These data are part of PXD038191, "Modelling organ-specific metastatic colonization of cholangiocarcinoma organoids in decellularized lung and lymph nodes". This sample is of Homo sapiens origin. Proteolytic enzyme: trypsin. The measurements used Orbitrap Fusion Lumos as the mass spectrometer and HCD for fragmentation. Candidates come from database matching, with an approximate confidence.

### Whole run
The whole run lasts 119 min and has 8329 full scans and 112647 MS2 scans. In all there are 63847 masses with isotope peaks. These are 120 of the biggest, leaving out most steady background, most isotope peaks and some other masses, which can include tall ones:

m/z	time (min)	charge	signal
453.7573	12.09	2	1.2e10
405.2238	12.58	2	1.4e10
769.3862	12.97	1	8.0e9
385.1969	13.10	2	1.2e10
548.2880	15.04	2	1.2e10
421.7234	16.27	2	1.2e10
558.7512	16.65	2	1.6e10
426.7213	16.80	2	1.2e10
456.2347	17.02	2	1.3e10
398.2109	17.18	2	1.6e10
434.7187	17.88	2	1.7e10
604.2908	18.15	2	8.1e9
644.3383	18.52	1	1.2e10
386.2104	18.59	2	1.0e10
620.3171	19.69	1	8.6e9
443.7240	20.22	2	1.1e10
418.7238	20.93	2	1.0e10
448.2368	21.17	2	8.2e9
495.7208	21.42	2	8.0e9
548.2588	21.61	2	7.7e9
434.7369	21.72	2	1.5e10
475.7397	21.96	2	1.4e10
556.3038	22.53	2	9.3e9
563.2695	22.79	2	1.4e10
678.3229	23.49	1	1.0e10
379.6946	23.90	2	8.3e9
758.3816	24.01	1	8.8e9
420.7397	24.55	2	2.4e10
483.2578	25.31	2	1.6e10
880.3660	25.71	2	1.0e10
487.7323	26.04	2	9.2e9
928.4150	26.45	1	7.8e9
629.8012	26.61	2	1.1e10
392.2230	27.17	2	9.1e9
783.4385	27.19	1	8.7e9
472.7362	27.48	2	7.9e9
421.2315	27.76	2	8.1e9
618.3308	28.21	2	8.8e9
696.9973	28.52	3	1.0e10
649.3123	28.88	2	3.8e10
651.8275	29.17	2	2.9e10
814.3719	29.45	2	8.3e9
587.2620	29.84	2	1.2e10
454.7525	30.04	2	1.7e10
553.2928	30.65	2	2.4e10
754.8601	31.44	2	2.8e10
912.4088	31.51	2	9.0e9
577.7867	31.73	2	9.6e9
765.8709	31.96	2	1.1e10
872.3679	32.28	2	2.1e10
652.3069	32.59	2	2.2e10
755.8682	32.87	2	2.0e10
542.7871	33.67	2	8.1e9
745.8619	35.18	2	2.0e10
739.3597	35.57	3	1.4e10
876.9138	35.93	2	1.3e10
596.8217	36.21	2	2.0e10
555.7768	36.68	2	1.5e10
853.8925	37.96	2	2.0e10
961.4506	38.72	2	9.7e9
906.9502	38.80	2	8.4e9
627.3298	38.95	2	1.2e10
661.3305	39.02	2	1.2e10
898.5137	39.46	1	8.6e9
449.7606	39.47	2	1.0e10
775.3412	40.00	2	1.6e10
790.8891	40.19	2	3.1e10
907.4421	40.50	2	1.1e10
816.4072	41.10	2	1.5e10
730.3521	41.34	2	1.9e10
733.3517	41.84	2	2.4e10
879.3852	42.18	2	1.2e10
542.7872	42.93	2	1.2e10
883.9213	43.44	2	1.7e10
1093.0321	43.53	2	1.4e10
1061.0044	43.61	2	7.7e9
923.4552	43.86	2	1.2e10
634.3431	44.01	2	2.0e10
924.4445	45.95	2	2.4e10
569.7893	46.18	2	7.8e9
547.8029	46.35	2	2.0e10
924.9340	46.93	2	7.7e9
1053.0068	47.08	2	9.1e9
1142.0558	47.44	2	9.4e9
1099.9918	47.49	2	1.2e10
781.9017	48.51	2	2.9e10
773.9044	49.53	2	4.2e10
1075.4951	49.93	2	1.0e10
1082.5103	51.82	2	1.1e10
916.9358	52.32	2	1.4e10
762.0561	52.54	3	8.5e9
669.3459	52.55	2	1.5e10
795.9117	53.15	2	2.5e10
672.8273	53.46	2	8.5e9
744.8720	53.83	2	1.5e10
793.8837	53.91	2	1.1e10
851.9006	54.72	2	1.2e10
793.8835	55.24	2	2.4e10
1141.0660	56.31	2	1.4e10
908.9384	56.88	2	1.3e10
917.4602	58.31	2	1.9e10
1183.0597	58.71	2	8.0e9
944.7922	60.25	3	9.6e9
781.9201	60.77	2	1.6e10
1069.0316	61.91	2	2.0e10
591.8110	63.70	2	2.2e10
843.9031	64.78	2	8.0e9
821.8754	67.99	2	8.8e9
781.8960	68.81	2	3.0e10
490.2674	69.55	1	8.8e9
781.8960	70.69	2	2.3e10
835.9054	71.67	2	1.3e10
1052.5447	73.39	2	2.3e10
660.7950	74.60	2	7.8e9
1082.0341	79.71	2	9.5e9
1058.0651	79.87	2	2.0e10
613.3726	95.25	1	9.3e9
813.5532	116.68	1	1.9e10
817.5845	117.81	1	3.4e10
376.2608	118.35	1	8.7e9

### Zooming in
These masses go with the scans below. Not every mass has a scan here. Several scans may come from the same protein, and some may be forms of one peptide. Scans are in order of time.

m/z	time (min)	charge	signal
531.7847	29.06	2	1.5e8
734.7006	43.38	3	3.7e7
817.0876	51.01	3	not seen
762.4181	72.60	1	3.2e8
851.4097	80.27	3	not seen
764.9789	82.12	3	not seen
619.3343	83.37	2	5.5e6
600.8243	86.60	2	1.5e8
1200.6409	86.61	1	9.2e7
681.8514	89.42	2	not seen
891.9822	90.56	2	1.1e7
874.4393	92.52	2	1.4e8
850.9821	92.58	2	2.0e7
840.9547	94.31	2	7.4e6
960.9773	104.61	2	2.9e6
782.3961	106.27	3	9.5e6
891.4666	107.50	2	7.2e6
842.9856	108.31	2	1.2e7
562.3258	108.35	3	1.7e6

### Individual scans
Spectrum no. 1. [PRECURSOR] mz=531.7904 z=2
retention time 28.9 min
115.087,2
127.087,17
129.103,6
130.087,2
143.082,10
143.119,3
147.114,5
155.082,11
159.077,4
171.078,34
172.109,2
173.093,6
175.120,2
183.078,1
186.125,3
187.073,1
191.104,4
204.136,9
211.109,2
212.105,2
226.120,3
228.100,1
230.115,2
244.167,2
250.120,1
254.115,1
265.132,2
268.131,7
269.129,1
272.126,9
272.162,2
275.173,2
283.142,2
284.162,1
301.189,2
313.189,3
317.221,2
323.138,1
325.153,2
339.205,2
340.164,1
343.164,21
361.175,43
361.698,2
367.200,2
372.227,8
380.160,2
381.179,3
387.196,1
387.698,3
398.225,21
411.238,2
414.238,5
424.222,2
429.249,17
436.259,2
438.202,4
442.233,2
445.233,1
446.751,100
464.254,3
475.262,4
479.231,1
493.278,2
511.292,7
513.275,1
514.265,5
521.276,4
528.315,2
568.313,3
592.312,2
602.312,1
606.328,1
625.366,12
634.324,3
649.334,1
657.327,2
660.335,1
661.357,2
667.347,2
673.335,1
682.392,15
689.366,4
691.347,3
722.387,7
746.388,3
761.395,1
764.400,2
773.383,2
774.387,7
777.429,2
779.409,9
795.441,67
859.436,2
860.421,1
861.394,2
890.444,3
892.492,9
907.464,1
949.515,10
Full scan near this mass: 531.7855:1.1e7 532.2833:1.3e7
Annotated peaks: 175.120 y1, 398.225 y9++, 446.751 y10++, 475.262 y11++, 171.078 b2, 268.131 b3, 325.153 b4, 424.222 b5, 521.276 b6, 649.334 b8, 746.388 b9, 250.120 b3-H2O, 143.082 a2, 493.278 a6, 127.087 int(GP-CO), 155.082 int(GP), 212.105 int(GPG), 226.120 int(PGA)
Top candidate: [Acetyl]-AGPGVPGAPAAR
Assignment confidence: 0.99
Not ruled out: n/a

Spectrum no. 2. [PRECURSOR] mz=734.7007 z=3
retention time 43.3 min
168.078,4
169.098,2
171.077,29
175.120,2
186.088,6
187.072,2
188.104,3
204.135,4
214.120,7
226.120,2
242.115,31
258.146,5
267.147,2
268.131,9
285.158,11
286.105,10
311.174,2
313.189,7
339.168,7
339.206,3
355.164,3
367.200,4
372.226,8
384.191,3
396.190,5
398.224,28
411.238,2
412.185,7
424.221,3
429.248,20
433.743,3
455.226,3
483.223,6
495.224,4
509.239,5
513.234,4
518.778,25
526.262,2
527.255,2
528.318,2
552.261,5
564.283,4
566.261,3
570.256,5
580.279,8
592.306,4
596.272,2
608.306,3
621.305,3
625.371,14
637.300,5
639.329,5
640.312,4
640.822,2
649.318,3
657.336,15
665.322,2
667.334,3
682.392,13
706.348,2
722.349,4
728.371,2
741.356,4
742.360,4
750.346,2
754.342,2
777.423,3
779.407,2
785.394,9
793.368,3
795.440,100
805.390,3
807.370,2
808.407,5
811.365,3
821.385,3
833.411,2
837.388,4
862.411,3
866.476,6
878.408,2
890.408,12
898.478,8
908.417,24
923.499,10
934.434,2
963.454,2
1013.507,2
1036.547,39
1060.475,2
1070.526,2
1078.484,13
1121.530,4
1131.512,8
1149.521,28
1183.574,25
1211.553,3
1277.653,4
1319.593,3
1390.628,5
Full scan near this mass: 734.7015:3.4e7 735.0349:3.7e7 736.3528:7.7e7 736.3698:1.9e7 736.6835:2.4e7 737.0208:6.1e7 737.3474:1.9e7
Annotated peaks: 175.120 y1, 187.072 b2, 509.239 b6, 566.261 b7, 1013.507 b23++, 862.411 b20-H2O++
Top candidate: GEPGPAGPQGAPGPAGEEGKRGAR selected as M+2
Assignment confidence: 0.25
Not ruled out: GEPGPAGPQ[Deamidated]GAPGPAGEEGKRGAR selected as M+1, probability 0.10; something unlisted, probability 0.65
A deamidated peptide is hard to tell from a heavier isotope of the unmodified one.

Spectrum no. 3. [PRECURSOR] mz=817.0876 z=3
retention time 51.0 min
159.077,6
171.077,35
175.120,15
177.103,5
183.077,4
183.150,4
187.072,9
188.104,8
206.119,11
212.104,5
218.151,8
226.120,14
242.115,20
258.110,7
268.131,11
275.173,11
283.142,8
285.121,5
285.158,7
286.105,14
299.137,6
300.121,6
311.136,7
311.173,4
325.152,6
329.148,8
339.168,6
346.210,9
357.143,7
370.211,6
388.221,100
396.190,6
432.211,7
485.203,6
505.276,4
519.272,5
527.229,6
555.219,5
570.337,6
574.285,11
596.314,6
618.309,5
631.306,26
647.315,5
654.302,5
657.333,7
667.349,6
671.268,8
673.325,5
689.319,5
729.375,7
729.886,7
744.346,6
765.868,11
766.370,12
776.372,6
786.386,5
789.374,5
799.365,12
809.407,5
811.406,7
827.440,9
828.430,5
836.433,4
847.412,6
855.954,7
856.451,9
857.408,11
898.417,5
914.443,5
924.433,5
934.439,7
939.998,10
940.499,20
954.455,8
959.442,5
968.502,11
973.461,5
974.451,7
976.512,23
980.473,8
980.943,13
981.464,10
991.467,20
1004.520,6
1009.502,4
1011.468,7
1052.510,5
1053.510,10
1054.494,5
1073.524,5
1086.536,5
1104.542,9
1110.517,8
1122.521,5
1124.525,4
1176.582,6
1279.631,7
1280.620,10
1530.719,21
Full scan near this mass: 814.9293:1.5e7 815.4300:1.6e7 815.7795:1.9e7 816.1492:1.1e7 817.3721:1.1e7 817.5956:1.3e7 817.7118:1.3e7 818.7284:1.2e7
Annotated peaks: -
Top candidate: unknown

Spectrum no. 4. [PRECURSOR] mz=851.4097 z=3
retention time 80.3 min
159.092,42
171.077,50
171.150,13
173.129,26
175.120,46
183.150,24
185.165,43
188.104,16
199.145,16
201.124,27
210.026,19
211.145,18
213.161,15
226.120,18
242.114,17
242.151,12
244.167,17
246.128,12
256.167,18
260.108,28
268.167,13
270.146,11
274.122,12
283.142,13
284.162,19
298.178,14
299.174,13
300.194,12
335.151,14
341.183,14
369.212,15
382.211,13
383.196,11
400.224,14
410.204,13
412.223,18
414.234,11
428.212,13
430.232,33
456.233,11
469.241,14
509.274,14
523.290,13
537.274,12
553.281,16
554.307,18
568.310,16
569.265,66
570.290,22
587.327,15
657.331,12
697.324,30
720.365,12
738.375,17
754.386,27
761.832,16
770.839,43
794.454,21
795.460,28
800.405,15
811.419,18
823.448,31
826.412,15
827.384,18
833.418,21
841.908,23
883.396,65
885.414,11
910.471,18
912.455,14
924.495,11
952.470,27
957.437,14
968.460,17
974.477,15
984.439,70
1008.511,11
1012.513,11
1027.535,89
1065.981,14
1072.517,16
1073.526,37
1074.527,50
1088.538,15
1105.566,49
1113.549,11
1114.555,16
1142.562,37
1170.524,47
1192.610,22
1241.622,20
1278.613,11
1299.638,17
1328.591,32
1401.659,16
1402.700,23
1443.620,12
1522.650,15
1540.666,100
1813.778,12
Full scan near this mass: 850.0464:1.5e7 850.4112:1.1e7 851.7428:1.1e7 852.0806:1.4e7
Annotated peaks: 175.120 y1, 335.151 y2, 569.265 y4, 697.324 y5, 883.396 y7, 984.439 y8, 1170.524 y9, 1328.591 y11, 1443.620 y12, 1540.666 y13, 770.839 y13++, 827.384 y14++, 1813.778 y15, 213.161 b2, 1522.650 y13-H2O, 761.832 y13-H2O++, 523.290 b6-H2O, 185.165 a2, 242.114 int(GPS), 341.183 int(VGPS), 383.196 int(LPN[Deamidated]G), 159.092 immonium W
Top candidate: LVGPSSVVC[Carbamidomethyl]LPN[Deamidated]GTWTGEQPHC[Carbamidomethyl]R
Assignment confidence: 0.99
Not ruled out: n/a

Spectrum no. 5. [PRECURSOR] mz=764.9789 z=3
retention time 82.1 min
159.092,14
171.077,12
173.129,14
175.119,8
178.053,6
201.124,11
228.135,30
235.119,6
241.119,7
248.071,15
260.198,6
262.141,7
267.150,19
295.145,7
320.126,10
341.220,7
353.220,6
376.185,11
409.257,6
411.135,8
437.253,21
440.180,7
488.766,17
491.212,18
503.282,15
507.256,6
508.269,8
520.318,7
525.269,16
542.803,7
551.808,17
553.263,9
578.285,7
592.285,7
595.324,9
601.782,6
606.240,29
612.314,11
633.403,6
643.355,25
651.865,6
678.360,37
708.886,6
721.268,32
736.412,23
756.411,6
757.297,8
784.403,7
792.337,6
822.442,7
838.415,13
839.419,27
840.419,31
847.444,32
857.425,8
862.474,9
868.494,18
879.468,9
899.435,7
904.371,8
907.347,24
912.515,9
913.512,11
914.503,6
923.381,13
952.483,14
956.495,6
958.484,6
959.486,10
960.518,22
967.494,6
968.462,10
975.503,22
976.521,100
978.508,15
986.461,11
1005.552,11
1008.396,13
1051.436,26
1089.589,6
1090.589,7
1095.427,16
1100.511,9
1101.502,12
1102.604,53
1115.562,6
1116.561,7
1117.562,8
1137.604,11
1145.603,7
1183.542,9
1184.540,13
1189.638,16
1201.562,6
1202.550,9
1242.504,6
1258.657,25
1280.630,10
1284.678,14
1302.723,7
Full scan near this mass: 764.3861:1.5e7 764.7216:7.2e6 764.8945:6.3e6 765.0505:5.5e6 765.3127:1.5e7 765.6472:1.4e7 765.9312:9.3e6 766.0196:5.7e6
Annotated peaks: 262.141 y2, 376.185 y3, 491.212 y4, 606.240 y5, 721.268 y6, 907.347 y7, 1008.396 y8, 1095.427 y9, 1242.504 y10, 295.145 b2, 792.337 b7, 923.381 b8, 1051.436 b9, 267.150 a2, 159.092 immonium W
Top candidate: FFTSHN[Deamidated]GMQFSTWDN[Deamidated]DNDK
Assignment confidence: 0.90
Not ruled out: n/a

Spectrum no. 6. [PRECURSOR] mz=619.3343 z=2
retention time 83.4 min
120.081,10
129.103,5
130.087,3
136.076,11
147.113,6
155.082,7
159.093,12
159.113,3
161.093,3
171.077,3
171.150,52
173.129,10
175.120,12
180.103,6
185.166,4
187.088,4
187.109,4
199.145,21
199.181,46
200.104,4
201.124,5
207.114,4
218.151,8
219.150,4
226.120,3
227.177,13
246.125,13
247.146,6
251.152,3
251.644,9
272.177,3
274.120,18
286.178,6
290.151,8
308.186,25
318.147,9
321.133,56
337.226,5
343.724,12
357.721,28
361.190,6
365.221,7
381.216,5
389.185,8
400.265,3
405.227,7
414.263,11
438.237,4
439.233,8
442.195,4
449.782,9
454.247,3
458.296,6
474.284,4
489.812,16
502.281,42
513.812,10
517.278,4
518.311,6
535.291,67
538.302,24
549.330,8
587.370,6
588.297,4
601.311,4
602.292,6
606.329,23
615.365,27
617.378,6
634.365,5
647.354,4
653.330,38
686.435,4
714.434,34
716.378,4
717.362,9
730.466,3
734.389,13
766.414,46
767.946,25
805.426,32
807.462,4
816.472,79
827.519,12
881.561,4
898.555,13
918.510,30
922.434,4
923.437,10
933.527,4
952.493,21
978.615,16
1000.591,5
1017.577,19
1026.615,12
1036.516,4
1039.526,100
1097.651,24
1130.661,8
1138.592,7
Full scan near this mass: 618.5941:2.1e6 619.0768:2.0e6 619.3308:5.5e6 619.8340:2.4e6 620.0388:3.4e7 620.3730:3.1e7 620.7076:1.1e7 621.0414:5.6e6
Annotated peaks: 175.120 y1, 439.233 y3, 538.302 y4, 653.330 y5, 766.414 y6, 952.493 y7, 1039.526 y8, 1138.592 y9, 199.145 b2, 286.178 b3, 454.247 b4-H2O, 171.150 a2, 136.076 immonium Y, 159.093 immonium W
Top candidate: VVSWIDVYTR
Assignment confidence: 0.99
Not ruled out: n/a
Likely interfering peptide: LLPPGIHIVIAQAPGYAK [z=3] - 147.113 y1, 218.151 y2, 227.177 b2, 381.216 y3, 438.237 y4, 535.291 y5, 606.329 y6, 734.389 y7, 805.426 y8, 918.510 y9, 1017.577 y10, 1130.661 y11

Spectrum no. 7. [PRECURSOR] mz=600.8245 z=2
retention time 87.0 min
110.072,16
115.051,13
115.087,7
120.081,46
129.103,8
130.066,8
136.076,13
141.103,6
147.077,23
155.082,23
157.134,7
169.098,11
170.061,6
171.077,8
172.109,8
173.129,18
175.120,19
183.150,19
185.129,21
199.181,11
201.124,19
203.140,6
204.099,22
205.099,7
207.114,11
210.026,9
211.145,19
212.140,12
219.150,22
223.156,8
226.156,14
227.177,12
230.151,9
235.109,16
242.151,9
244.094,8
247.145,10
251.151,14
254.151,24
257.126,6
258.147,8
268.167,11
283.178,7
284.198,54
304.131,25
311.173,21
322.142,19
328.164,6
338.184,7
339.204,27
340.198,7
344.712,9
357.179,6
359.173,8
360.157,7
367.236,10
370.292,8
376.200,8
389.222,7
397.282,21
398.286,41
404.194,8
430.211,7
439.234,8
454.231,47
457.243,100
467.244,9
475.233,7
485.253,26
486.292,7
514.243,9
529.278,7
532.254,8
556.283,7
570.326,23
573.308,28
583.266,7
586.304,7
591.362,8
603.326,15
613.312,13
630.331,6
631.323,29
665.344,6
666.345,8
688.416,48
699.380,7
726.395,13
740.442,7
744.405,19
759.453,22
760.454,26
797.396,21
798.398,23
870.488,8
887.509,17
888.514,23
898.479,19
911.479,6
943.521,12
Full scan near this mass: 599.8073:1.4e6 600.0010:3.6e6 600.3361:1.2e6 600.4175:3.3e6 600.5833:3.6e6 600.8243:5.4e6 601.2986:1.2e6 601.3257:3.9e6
Annotated peaks: 175.120 y1, 631.323 y5, 744.405 y6, 258.147 b2, 457.243 b4, 570.326 b5, 613.312 y5-H2O, 726.395 y6-H2O, 311.173 b3-H2O, 439.234 b4-H2O, 230.151 a2
Top candidate: KEAQLNNIDR
Assignment confidence: 0.98
Not ruled out: n/a

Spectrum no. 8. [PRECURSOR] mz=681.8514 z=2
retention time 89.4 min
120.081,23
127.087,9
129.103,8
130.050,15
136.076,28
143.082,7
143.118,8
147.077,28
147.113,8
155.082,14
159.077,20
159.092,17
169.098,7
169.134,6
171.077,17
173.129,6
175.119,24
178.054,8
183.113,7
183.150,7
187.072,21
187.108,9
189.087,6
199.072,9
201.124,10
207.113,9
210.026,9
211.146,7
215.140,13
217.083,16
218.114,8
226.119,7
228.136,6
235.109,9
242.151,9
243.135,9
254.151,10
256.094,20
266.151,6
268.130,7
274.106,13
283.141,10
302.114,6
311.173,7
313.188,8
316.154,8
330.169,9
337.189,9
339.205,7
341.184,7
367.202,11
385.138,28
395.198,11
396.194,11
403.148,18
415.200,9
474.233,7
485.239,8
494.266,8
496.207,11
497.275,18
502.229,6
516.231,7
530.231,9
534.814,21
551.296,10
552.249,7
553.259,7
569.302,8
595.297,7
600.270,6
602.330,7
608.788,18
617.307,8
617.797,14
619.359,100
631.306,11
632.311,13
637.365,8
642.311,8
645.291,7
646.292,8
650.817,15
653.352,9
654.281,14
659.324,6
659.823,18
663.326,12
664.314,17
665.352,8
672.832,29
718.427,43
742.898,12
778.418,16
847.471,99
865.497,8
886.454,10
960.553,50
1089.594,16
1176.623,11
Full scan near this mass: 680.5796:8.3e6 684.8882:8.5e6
Annotated peaks: 175.119 y1, 619.359 y5, 718.427 y6, 847.471 y7, 960.553 y8, 1089.594 y9, 1176.623 y10, 187.072 b2, 274.106 b3, 403.148 b4, 516.231 b5, 602.330 y5-NH3, 256.094 b3-H2O, 385.138 b4-H2O, 159.077 a2, 330.169 int(SEI), 120.081 immonium F
Top candidate: N[Deamidated]ASEIEVPFVTR
Assignment confidence: 0.98
Not ruled out: n/a

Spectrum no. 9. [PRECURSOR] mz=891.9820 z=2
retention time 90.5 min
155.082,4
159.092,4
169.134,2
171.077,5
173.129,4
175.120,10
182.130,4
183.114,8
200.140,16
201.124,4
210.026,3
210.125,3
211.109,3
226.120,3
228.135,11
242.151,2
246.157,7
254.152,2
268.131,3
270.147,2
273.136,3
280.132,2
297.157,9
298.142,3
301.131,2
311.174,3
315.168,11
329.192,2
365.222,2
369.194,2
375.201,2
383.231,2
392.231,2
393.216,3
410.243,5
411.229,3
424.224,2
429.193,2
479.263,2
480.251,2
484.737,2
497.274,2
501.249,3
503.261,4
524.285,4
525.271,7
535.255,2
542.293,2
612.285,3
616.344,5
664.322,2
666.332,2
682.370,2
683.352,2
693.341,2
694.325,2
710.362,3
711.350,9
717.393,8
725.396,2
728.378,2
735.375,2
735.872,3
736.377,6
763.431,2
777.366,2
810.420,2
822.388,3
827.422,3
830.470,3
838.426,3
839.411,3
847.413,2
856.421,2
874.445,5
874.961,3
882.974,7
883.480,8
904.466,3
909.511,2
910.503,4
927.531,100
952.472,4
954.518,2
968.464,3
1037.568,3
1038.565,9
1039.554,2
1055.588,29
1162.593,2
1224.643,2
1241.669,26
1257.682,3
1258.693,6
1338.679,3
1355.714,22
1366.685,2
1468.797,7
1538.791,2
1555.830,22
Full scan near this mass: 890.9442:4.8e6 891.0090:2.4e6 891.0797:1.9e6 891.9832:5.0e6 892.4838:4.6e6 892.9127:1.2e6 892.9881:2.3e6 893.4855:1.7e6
Annotated peaks: 175.120 y1, 246.157 y2, 375.201 y3, 503.261 y4, 616.344 y5, 717.393 y6, 830.470 y7, 927.531 y8, 1055.588 y9, 1241.669 y10, 1355.714 y11, 1468.797 y12, 1555.830 y13, 228.135 b2, 315.168 b3, 542.293 b5, 728.378 b6, 910.503 y8-NH3, 1038.565 y9-NH3, 1224.643 y10-NH3, 1338.679 y11-NH3, 1538.791 y13-NH3, 210.125 b2-H2O, 211.109 b2-NH3, 297.157 b3-H2O, 298.142 b3-NH3, 410.243 b4-H2O, 411.229 b4-NH3, 524.285 b5-H2O, 525.271 b5-NH3, 710.362 b6-H2O, 711.350 b6-NH3, 838.426 b7-H2O, 839.411 b7-NH3, 200.140 a2, 882.974 precursor-H2O++, 173.129 int(SL-CO), 183.114 int(SL-H2O), 201.124 int(SL), 226.120 int(QP), 242.151 int(LQ), 273.136 int(NW-CO), 301.131 int(NW), 429.193 int(NWQ), 501.249 int(SLNW), 159.092 immonium W, 883.480 precursor-H2O++ isotope
Top candidate: QVSLNWQPLTLQEAR
Assignment confidence: 0.99
Not ruled out: n/a

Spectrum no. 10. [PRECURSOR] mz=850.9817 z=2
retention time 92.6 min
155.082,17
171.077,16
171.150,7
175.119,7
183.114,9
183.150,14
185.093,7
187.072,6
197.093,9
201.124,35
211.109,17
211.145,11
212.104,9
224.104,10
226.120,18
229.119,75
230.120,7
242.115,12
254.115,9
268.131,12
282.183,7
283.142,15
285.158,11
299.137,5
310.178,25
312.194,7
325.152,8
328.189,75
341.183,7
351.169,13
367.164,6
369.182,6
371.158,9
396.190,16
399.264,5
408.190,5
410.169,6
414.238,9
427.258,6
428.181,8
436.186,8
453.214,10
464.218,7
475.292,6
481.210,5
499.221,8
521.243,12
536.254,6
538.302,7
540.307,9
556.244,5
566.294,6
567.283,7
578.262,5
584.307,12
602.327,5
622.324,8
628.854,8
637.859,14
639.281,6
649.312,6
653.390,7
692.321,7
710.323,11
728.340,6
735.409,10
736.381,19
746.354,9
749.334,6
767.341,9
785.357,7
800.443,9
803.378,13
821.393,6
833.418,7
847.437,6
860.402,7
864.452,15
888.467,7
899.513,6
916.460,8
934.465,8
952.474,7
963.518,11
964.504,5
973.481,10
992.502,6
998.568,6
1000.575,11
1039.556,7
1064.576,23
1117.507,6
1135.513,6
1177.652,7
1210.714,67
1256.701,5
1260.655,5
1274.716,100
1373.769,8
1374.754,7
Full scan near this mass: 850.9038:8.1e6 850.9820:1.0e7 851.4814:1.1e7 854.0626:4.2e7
Annotated peaks: 475.292 y5, 622.324 y6, 735.409 y7, 864.452 y8, 963.518 y9, 1064.576 y10, 1177.652 y11, 1274.716 y12, 637.859 y12++, 1373.769 y13, 229.119 b2, 328.189 b3, 427.258 b4, 847.437 y8-NH3, 1000.575 y10-CH4SO, 1210.714 y12-CH4SO, 1256.701 y12-H2O, 628.854 y12-H2O++, 211.109 b2-H2O, 310.178 b3-H2O, 201.124 a2, 399.264 a4, 312.194 int(PLT), 540.307 int(PLTVE), 653.390 int(PLTVEL)
Top candidate: EVVVPLTVELM[Oxidation]GTVAK
Assignment confidence: 0.99
Not ruled out: n/a

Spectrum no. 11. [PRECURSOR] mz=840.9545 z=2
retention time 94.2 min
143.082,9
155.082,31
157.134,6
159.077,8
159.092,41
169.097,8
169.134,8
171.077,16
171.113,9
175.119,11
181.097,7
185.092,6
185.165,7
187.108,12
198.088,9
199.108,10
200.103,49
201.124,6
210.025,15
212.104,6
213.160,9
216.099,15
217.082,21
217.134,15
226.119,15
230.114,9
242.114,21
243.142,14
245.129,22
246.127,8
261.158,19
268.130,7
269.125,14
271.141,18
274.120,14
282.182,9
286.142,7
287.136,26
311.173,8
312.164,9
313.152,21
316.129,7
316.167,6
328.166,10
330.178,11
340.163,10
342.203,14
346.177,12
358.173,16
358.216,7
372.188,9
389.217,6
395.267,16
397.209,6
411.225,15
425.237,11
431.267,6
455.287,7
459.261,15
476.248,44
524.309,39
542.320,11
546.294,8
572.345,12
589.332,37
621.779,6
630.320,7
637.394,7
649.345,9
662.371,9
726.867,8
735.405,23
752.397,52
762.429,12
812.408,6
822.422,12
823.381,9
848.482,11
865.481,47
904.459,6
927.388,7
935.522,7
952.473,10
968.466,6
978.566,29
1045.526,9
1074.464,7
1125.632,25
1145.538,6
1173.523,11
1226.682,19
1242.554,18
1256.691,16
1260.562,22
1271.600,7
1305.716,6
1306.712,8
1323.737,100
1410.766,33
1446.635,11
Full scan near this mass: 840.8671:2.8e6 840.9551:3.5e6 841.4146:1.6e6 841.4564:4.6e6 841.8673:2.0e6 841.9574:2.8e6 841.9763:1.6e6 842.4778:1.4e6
Annotated peaks: 261.158 y2, 389.217 y3, 476.248 y4, 589.332 y5, 752.397 y6, 865.481 y7, 978.566 y8, 1125.632 y9, 1226.682 y10, 1323.737 y11, 662.371 y11++, 1410.766 y12, 200.103 b3, 271.141 b4, 358.173 b5, 372.188 y3-NH3, 1305.716 y11-H2O, 1306.712 y11-NH3, 340.163 b5-H2O, 330.178 a5, 212.104 int(AAS-H2O), 230.114 int(AAS), 268.130 int(SPT-H2O), 286.142 int(SPT), 328.166 int(PTF-H2O), 346.177 int(PTF), 459.261 int(PTFL), 572.345 int(PTFLL)
Top candidate: GAAASPTFLLYLSQNK
Assignment confidence: 0.99
Not ruled out: n/a

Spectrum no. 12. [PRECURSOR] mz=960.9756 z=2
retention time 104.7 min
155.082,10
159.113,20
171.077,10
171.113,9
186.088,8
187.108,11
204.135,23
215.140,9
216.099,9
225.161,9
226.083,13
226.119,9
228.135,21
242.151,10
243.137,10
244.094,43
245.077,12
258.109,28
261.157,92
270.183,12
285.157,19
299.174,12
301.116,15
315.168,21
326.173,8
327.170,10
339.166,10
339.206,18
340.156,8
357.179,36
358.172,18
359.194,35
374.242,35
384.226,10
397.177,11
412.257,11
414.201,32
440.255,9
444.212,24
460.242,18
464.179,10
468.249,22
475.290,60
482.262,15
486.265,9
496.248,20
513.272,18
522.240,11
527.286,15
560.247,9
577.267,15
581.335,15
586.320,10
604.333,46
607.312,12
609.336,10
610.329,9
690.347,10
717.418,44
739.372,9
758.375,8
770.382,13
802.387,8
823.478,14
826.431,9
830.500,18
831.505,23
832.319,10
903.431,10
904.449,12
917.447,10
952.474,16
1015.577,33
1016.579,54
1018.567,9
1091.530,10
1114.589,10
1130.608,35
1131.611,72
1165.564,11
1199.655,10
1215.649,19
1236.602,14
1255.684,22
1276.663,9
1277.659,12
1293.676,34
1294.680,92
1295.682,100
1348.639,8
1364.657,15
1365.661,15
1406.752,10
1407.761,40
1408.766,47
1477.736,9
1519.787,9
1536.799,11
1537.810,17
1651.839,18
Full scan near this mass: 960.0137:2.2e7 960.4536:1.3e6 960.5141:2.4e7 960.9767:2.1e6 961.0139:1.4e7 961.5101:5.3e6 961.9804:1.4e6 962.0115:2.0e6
Annotated peaks: 359.194 y3, 460.242 y4, 607.312 y5, 770.382 y6, 917.447 y7, 1165.564 y9, 1236.602 y10, 1364.657 y11, 1477.736 y12, 739.372 y12++, 187.108 b2, 315.168 b3, 444.212 b4, 159.113 a2, 952.474 precursor-NH3++, 1365.661 y11 isotope
Top candidate: SVQEIQATFFYFTPN[Deamidated]K
Assignment confidence: 0.85
Not ruled out: something unlisted, probability 0.15

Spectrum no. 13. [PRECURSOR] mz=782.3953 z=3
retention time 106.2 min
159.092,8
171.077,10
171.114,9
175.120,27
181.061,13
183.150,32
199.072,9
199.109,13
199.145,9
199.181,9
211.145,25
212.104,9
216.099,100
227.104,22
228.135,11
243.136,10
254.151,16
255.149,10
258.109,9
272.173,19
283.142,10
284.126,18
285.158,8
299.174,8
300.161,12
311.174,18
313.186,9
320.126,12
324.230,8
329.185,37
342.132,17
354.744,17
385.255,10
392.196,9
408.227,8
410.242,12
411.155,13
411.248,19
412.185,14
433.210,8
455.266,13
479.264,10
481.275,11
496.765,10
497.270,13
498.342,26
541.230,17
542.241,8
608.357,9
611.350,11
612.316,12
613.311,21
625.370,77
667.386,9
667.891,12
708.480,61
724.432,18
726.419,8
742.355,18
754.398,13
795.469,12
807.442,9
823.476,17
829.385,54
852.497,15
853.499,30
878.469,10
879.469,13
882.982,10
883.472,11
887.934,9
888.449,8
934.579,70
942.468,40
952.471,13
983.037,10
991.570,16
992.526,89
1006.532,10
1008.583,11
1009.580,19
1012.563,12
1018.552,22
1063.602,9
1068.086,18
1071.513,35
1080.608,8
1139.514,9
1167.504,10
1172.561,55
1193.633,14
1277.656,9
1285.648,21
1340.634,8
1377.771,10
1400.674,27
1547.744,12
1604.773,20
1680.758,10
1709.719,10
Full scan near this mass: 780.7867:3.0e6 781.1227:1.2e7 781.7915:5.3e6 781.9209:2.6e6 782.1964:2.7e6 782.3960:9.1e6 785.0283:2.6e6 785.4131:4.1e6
Annotated peaks: 175.120 y1, 411.248 y3, 613.311 y5, 742.355 y6, 829.385 y7, 942.468 y8, 1071.513 y9, 1172.561 y10, 1285.648 y11, 1400.674 y12, 1547.744 y13, 1604.773 y14, 887.934 y16++, 952.471 y17++, 216.099 b2, 329.185 b3, 199.072 b2-NH3, 311.174 b3-H2O, 228.135 int(GLG), 320.126 int(GFN[Deamidated]), 433.210 int(LGFN[Deamidated])
Top candidate: SQILEGLGFN[Deamidated]LTELSESDVHR
Assignment confidence: 0.99
Not ruled out: n/a

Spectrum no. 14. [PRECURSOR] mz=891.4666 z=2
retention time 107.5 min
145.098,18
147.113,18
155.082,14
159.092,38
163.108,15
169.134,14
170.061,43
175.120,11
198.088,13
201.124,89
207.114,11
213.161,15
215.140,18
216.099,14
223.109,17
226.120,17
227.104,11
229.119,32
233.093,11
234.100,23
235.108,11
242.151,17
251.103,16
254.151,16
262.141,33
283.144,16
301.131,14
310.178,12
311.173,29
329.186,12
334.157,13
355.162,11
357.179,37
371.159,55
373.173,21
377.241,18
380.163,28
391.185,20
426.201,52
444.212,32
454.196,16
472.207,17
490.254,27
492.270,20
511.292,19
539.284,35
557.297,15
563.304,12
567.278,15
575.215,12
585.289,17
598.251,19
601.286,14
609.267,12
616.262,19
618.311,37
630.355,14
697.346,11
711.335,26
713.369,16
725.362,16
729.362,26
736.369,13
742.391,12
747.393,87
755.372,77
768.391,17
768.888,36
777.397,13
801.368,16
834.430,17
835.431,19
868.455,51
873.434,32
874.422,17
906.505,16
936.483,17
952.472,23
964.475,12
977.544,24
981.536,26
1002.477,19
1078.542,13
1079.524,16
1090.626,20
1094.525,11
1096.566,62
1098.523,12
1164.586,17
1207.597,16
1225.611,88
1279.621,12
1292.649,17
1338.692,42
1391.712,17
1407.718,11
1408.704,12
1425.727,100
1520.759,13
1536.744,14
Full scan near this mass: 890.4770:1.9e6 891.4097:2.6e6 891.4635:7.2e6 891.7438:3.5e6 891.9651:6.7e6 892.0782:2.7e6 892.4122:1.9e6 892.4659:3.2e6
Annotated peaks: 147.113 y1, 262.141 y2, 391.185 y3, 490.254 y4, 618.311 y5, 755.372 y6, 868.455 y7, 981.536 y8, 1096.566 y9, 1225.611 y10, 1338.692 y11, 1425.727 y12, 713.369 y12++, 777.397 y13++, 229.119 b2, 357.179 b3, 444.212 b4, 557.297 b5, 801.368 b7, 1164.586 b10, 1292.649 b11, 1391.712 b12, 1520.759 b13, 373.173 y3-H2O, 601.286 y5-NH3, 1207.597 y10-H2O, 1407.718 y12-H2O, 1408.704 y12-NH3, 1536.744 y13-NH3, 768.391 y13-H2O++, 768.888 y13-NH3++, 426.201 b4-H2O, 539.284 b5-H2O, 201.124 a2, 329.186 a3, 198.088 int(QS-H2O), 216.099 int(QS), 242.151 int(LQ), 472.207 int(QVEN[Deamidated])
Top candidate: DLQSLEDILHQVEN[Deamidated]K
Assignment confidence: 0.90
Not ruled out: n/a

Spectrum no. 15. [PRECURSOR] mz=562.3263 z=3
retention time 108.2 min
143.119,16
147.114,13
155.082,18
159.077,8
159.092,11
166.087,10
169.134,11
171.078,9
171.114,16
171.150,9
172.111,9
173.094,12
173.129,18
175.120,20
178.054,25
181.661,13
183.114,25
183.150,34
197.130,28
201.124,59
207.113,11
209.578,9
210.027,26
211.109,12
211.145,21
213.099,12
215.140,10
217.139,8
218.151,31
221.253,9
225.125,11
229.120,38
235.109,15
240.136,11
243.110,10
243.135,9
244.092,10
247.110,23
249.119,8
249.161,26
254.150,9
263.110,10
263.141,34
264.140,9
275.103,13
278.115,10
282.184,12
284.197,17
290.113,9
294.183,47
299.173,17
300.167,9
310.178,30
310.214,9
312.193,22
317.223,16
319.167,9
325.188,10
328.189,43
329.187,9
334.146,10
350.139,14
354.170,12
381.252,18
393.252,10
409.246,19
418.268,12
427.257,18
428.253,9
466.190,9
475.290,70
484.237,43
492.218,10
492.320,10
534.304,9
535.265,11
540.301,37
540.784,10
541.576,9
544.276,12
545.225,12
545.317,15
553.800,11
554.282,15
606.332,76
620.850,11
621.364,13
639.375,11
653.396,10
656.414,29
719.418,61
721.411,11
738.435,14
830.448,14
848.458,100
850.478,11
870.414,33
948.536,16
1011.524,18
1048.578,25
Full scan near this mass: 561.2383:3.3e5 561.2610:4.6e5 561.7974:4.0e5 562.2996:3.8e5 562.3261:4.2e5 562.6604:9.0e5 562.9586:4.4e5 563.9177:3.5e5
Against scan 10, this peptide measures about 15.99 Da lighter. The peaks in common include that scan's b2, b3, b4 and y5. Shifted by that mass: scan 10's y6 to 606.332, y7 to 719.418, y8 to 848.458, y10 to 1048.578.
Annotated peaks: 147.114 y1, 218.151 y2, 317.223 y3, 418.268 y4, 475.290 y5, 606.332 y6, 719.418 y7, 848.458 y8, 1048.578 y10, 229.120 b2, 328.189 b3, 427.257 b4, 830.448 y8-H2O, 620.850 y12-H2O++, 211.109 b2-H2O, 310.178 b3-H2O, 409.246 b4-H2O, 201.124 a2, 294.183 int(PLT-H2O), 310.214 int(VPL), 312.193 int(PLT)
Top candidate: EVVVPLTVELMGTVAK
Assignment confidence: 0.99
Not ruled out: n/a

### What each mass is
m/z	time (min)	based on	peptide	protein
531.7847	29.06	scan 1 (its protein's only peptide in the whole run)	[Acetyl]-AGPGVPGAPAAR	ATG16L2 (rests on one peptide)
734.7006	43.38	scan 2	GEPGPAGPQGAPGPAGEEGKRGAR selected as M+2 (only a guess)	COL2A1, if the peptide is right
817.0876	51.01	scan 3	no label	-
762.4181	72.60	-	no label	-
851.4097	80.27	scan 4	LVGPSSVVC[Carbamidomethyl]LPN[Deamidated]GTWTGEQPHC[Carbamidomethyl]R	FBLN7
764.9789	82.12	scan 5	FFTSHN[Deamidated]GMQFSTWDN[Deamidated]DNDK	FGG
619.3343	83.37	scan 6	VVSWIDVYTR	VEGFB
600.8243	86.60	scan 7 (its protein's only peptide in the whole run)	KEAQLNNIDR	CCDC146 (rests on one peptide)
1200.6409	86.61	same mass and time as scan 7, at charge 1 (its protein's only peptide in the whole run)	KEAQLNNIDR	CCDC146 (rests on one peptide)
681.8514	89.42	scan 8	N[Deamidated]ASEIEVPFVTR	SERPINE2
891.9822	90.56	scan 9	QVSLNWQPLTLQEAR	LTBP4
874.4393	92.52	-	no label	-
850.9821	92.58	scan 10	EVVVPLTVELM[Oxidation]GTVAK	VEGFB
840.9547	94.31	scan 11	GAAASPTFLLYLSQNK	CD8A
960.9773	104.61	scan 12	SVQEIQATFFYFTPN[Deamidated]K	ORM2 (or a close relative)
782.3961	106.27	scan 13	SQILEGLGFN[Deamidated]LTELSESDVHR	SERPINA4
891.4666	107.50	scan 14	DLQSLEDILHQVEN[Deamidated]K	FGG
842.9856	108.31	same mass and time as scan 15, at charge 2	EVVVPLTVELMGTVAK	VEGFB
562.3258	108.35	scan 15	EVVVPLTVELMGTVAK	VEGFB

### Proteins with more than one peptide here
- Scans 5 and 14: 2 peptides of Fibrinogen gamma chain (FGG, P02679). These scans cover residues 65-79 and 329-347 of its 453 residues.
- Scans 6, 10 and 15: 2 peptides of Vascular endothelial growth factor B (VEGFB, P49765). These scans cover residues 35-44 and 51-66 of its 207 residues.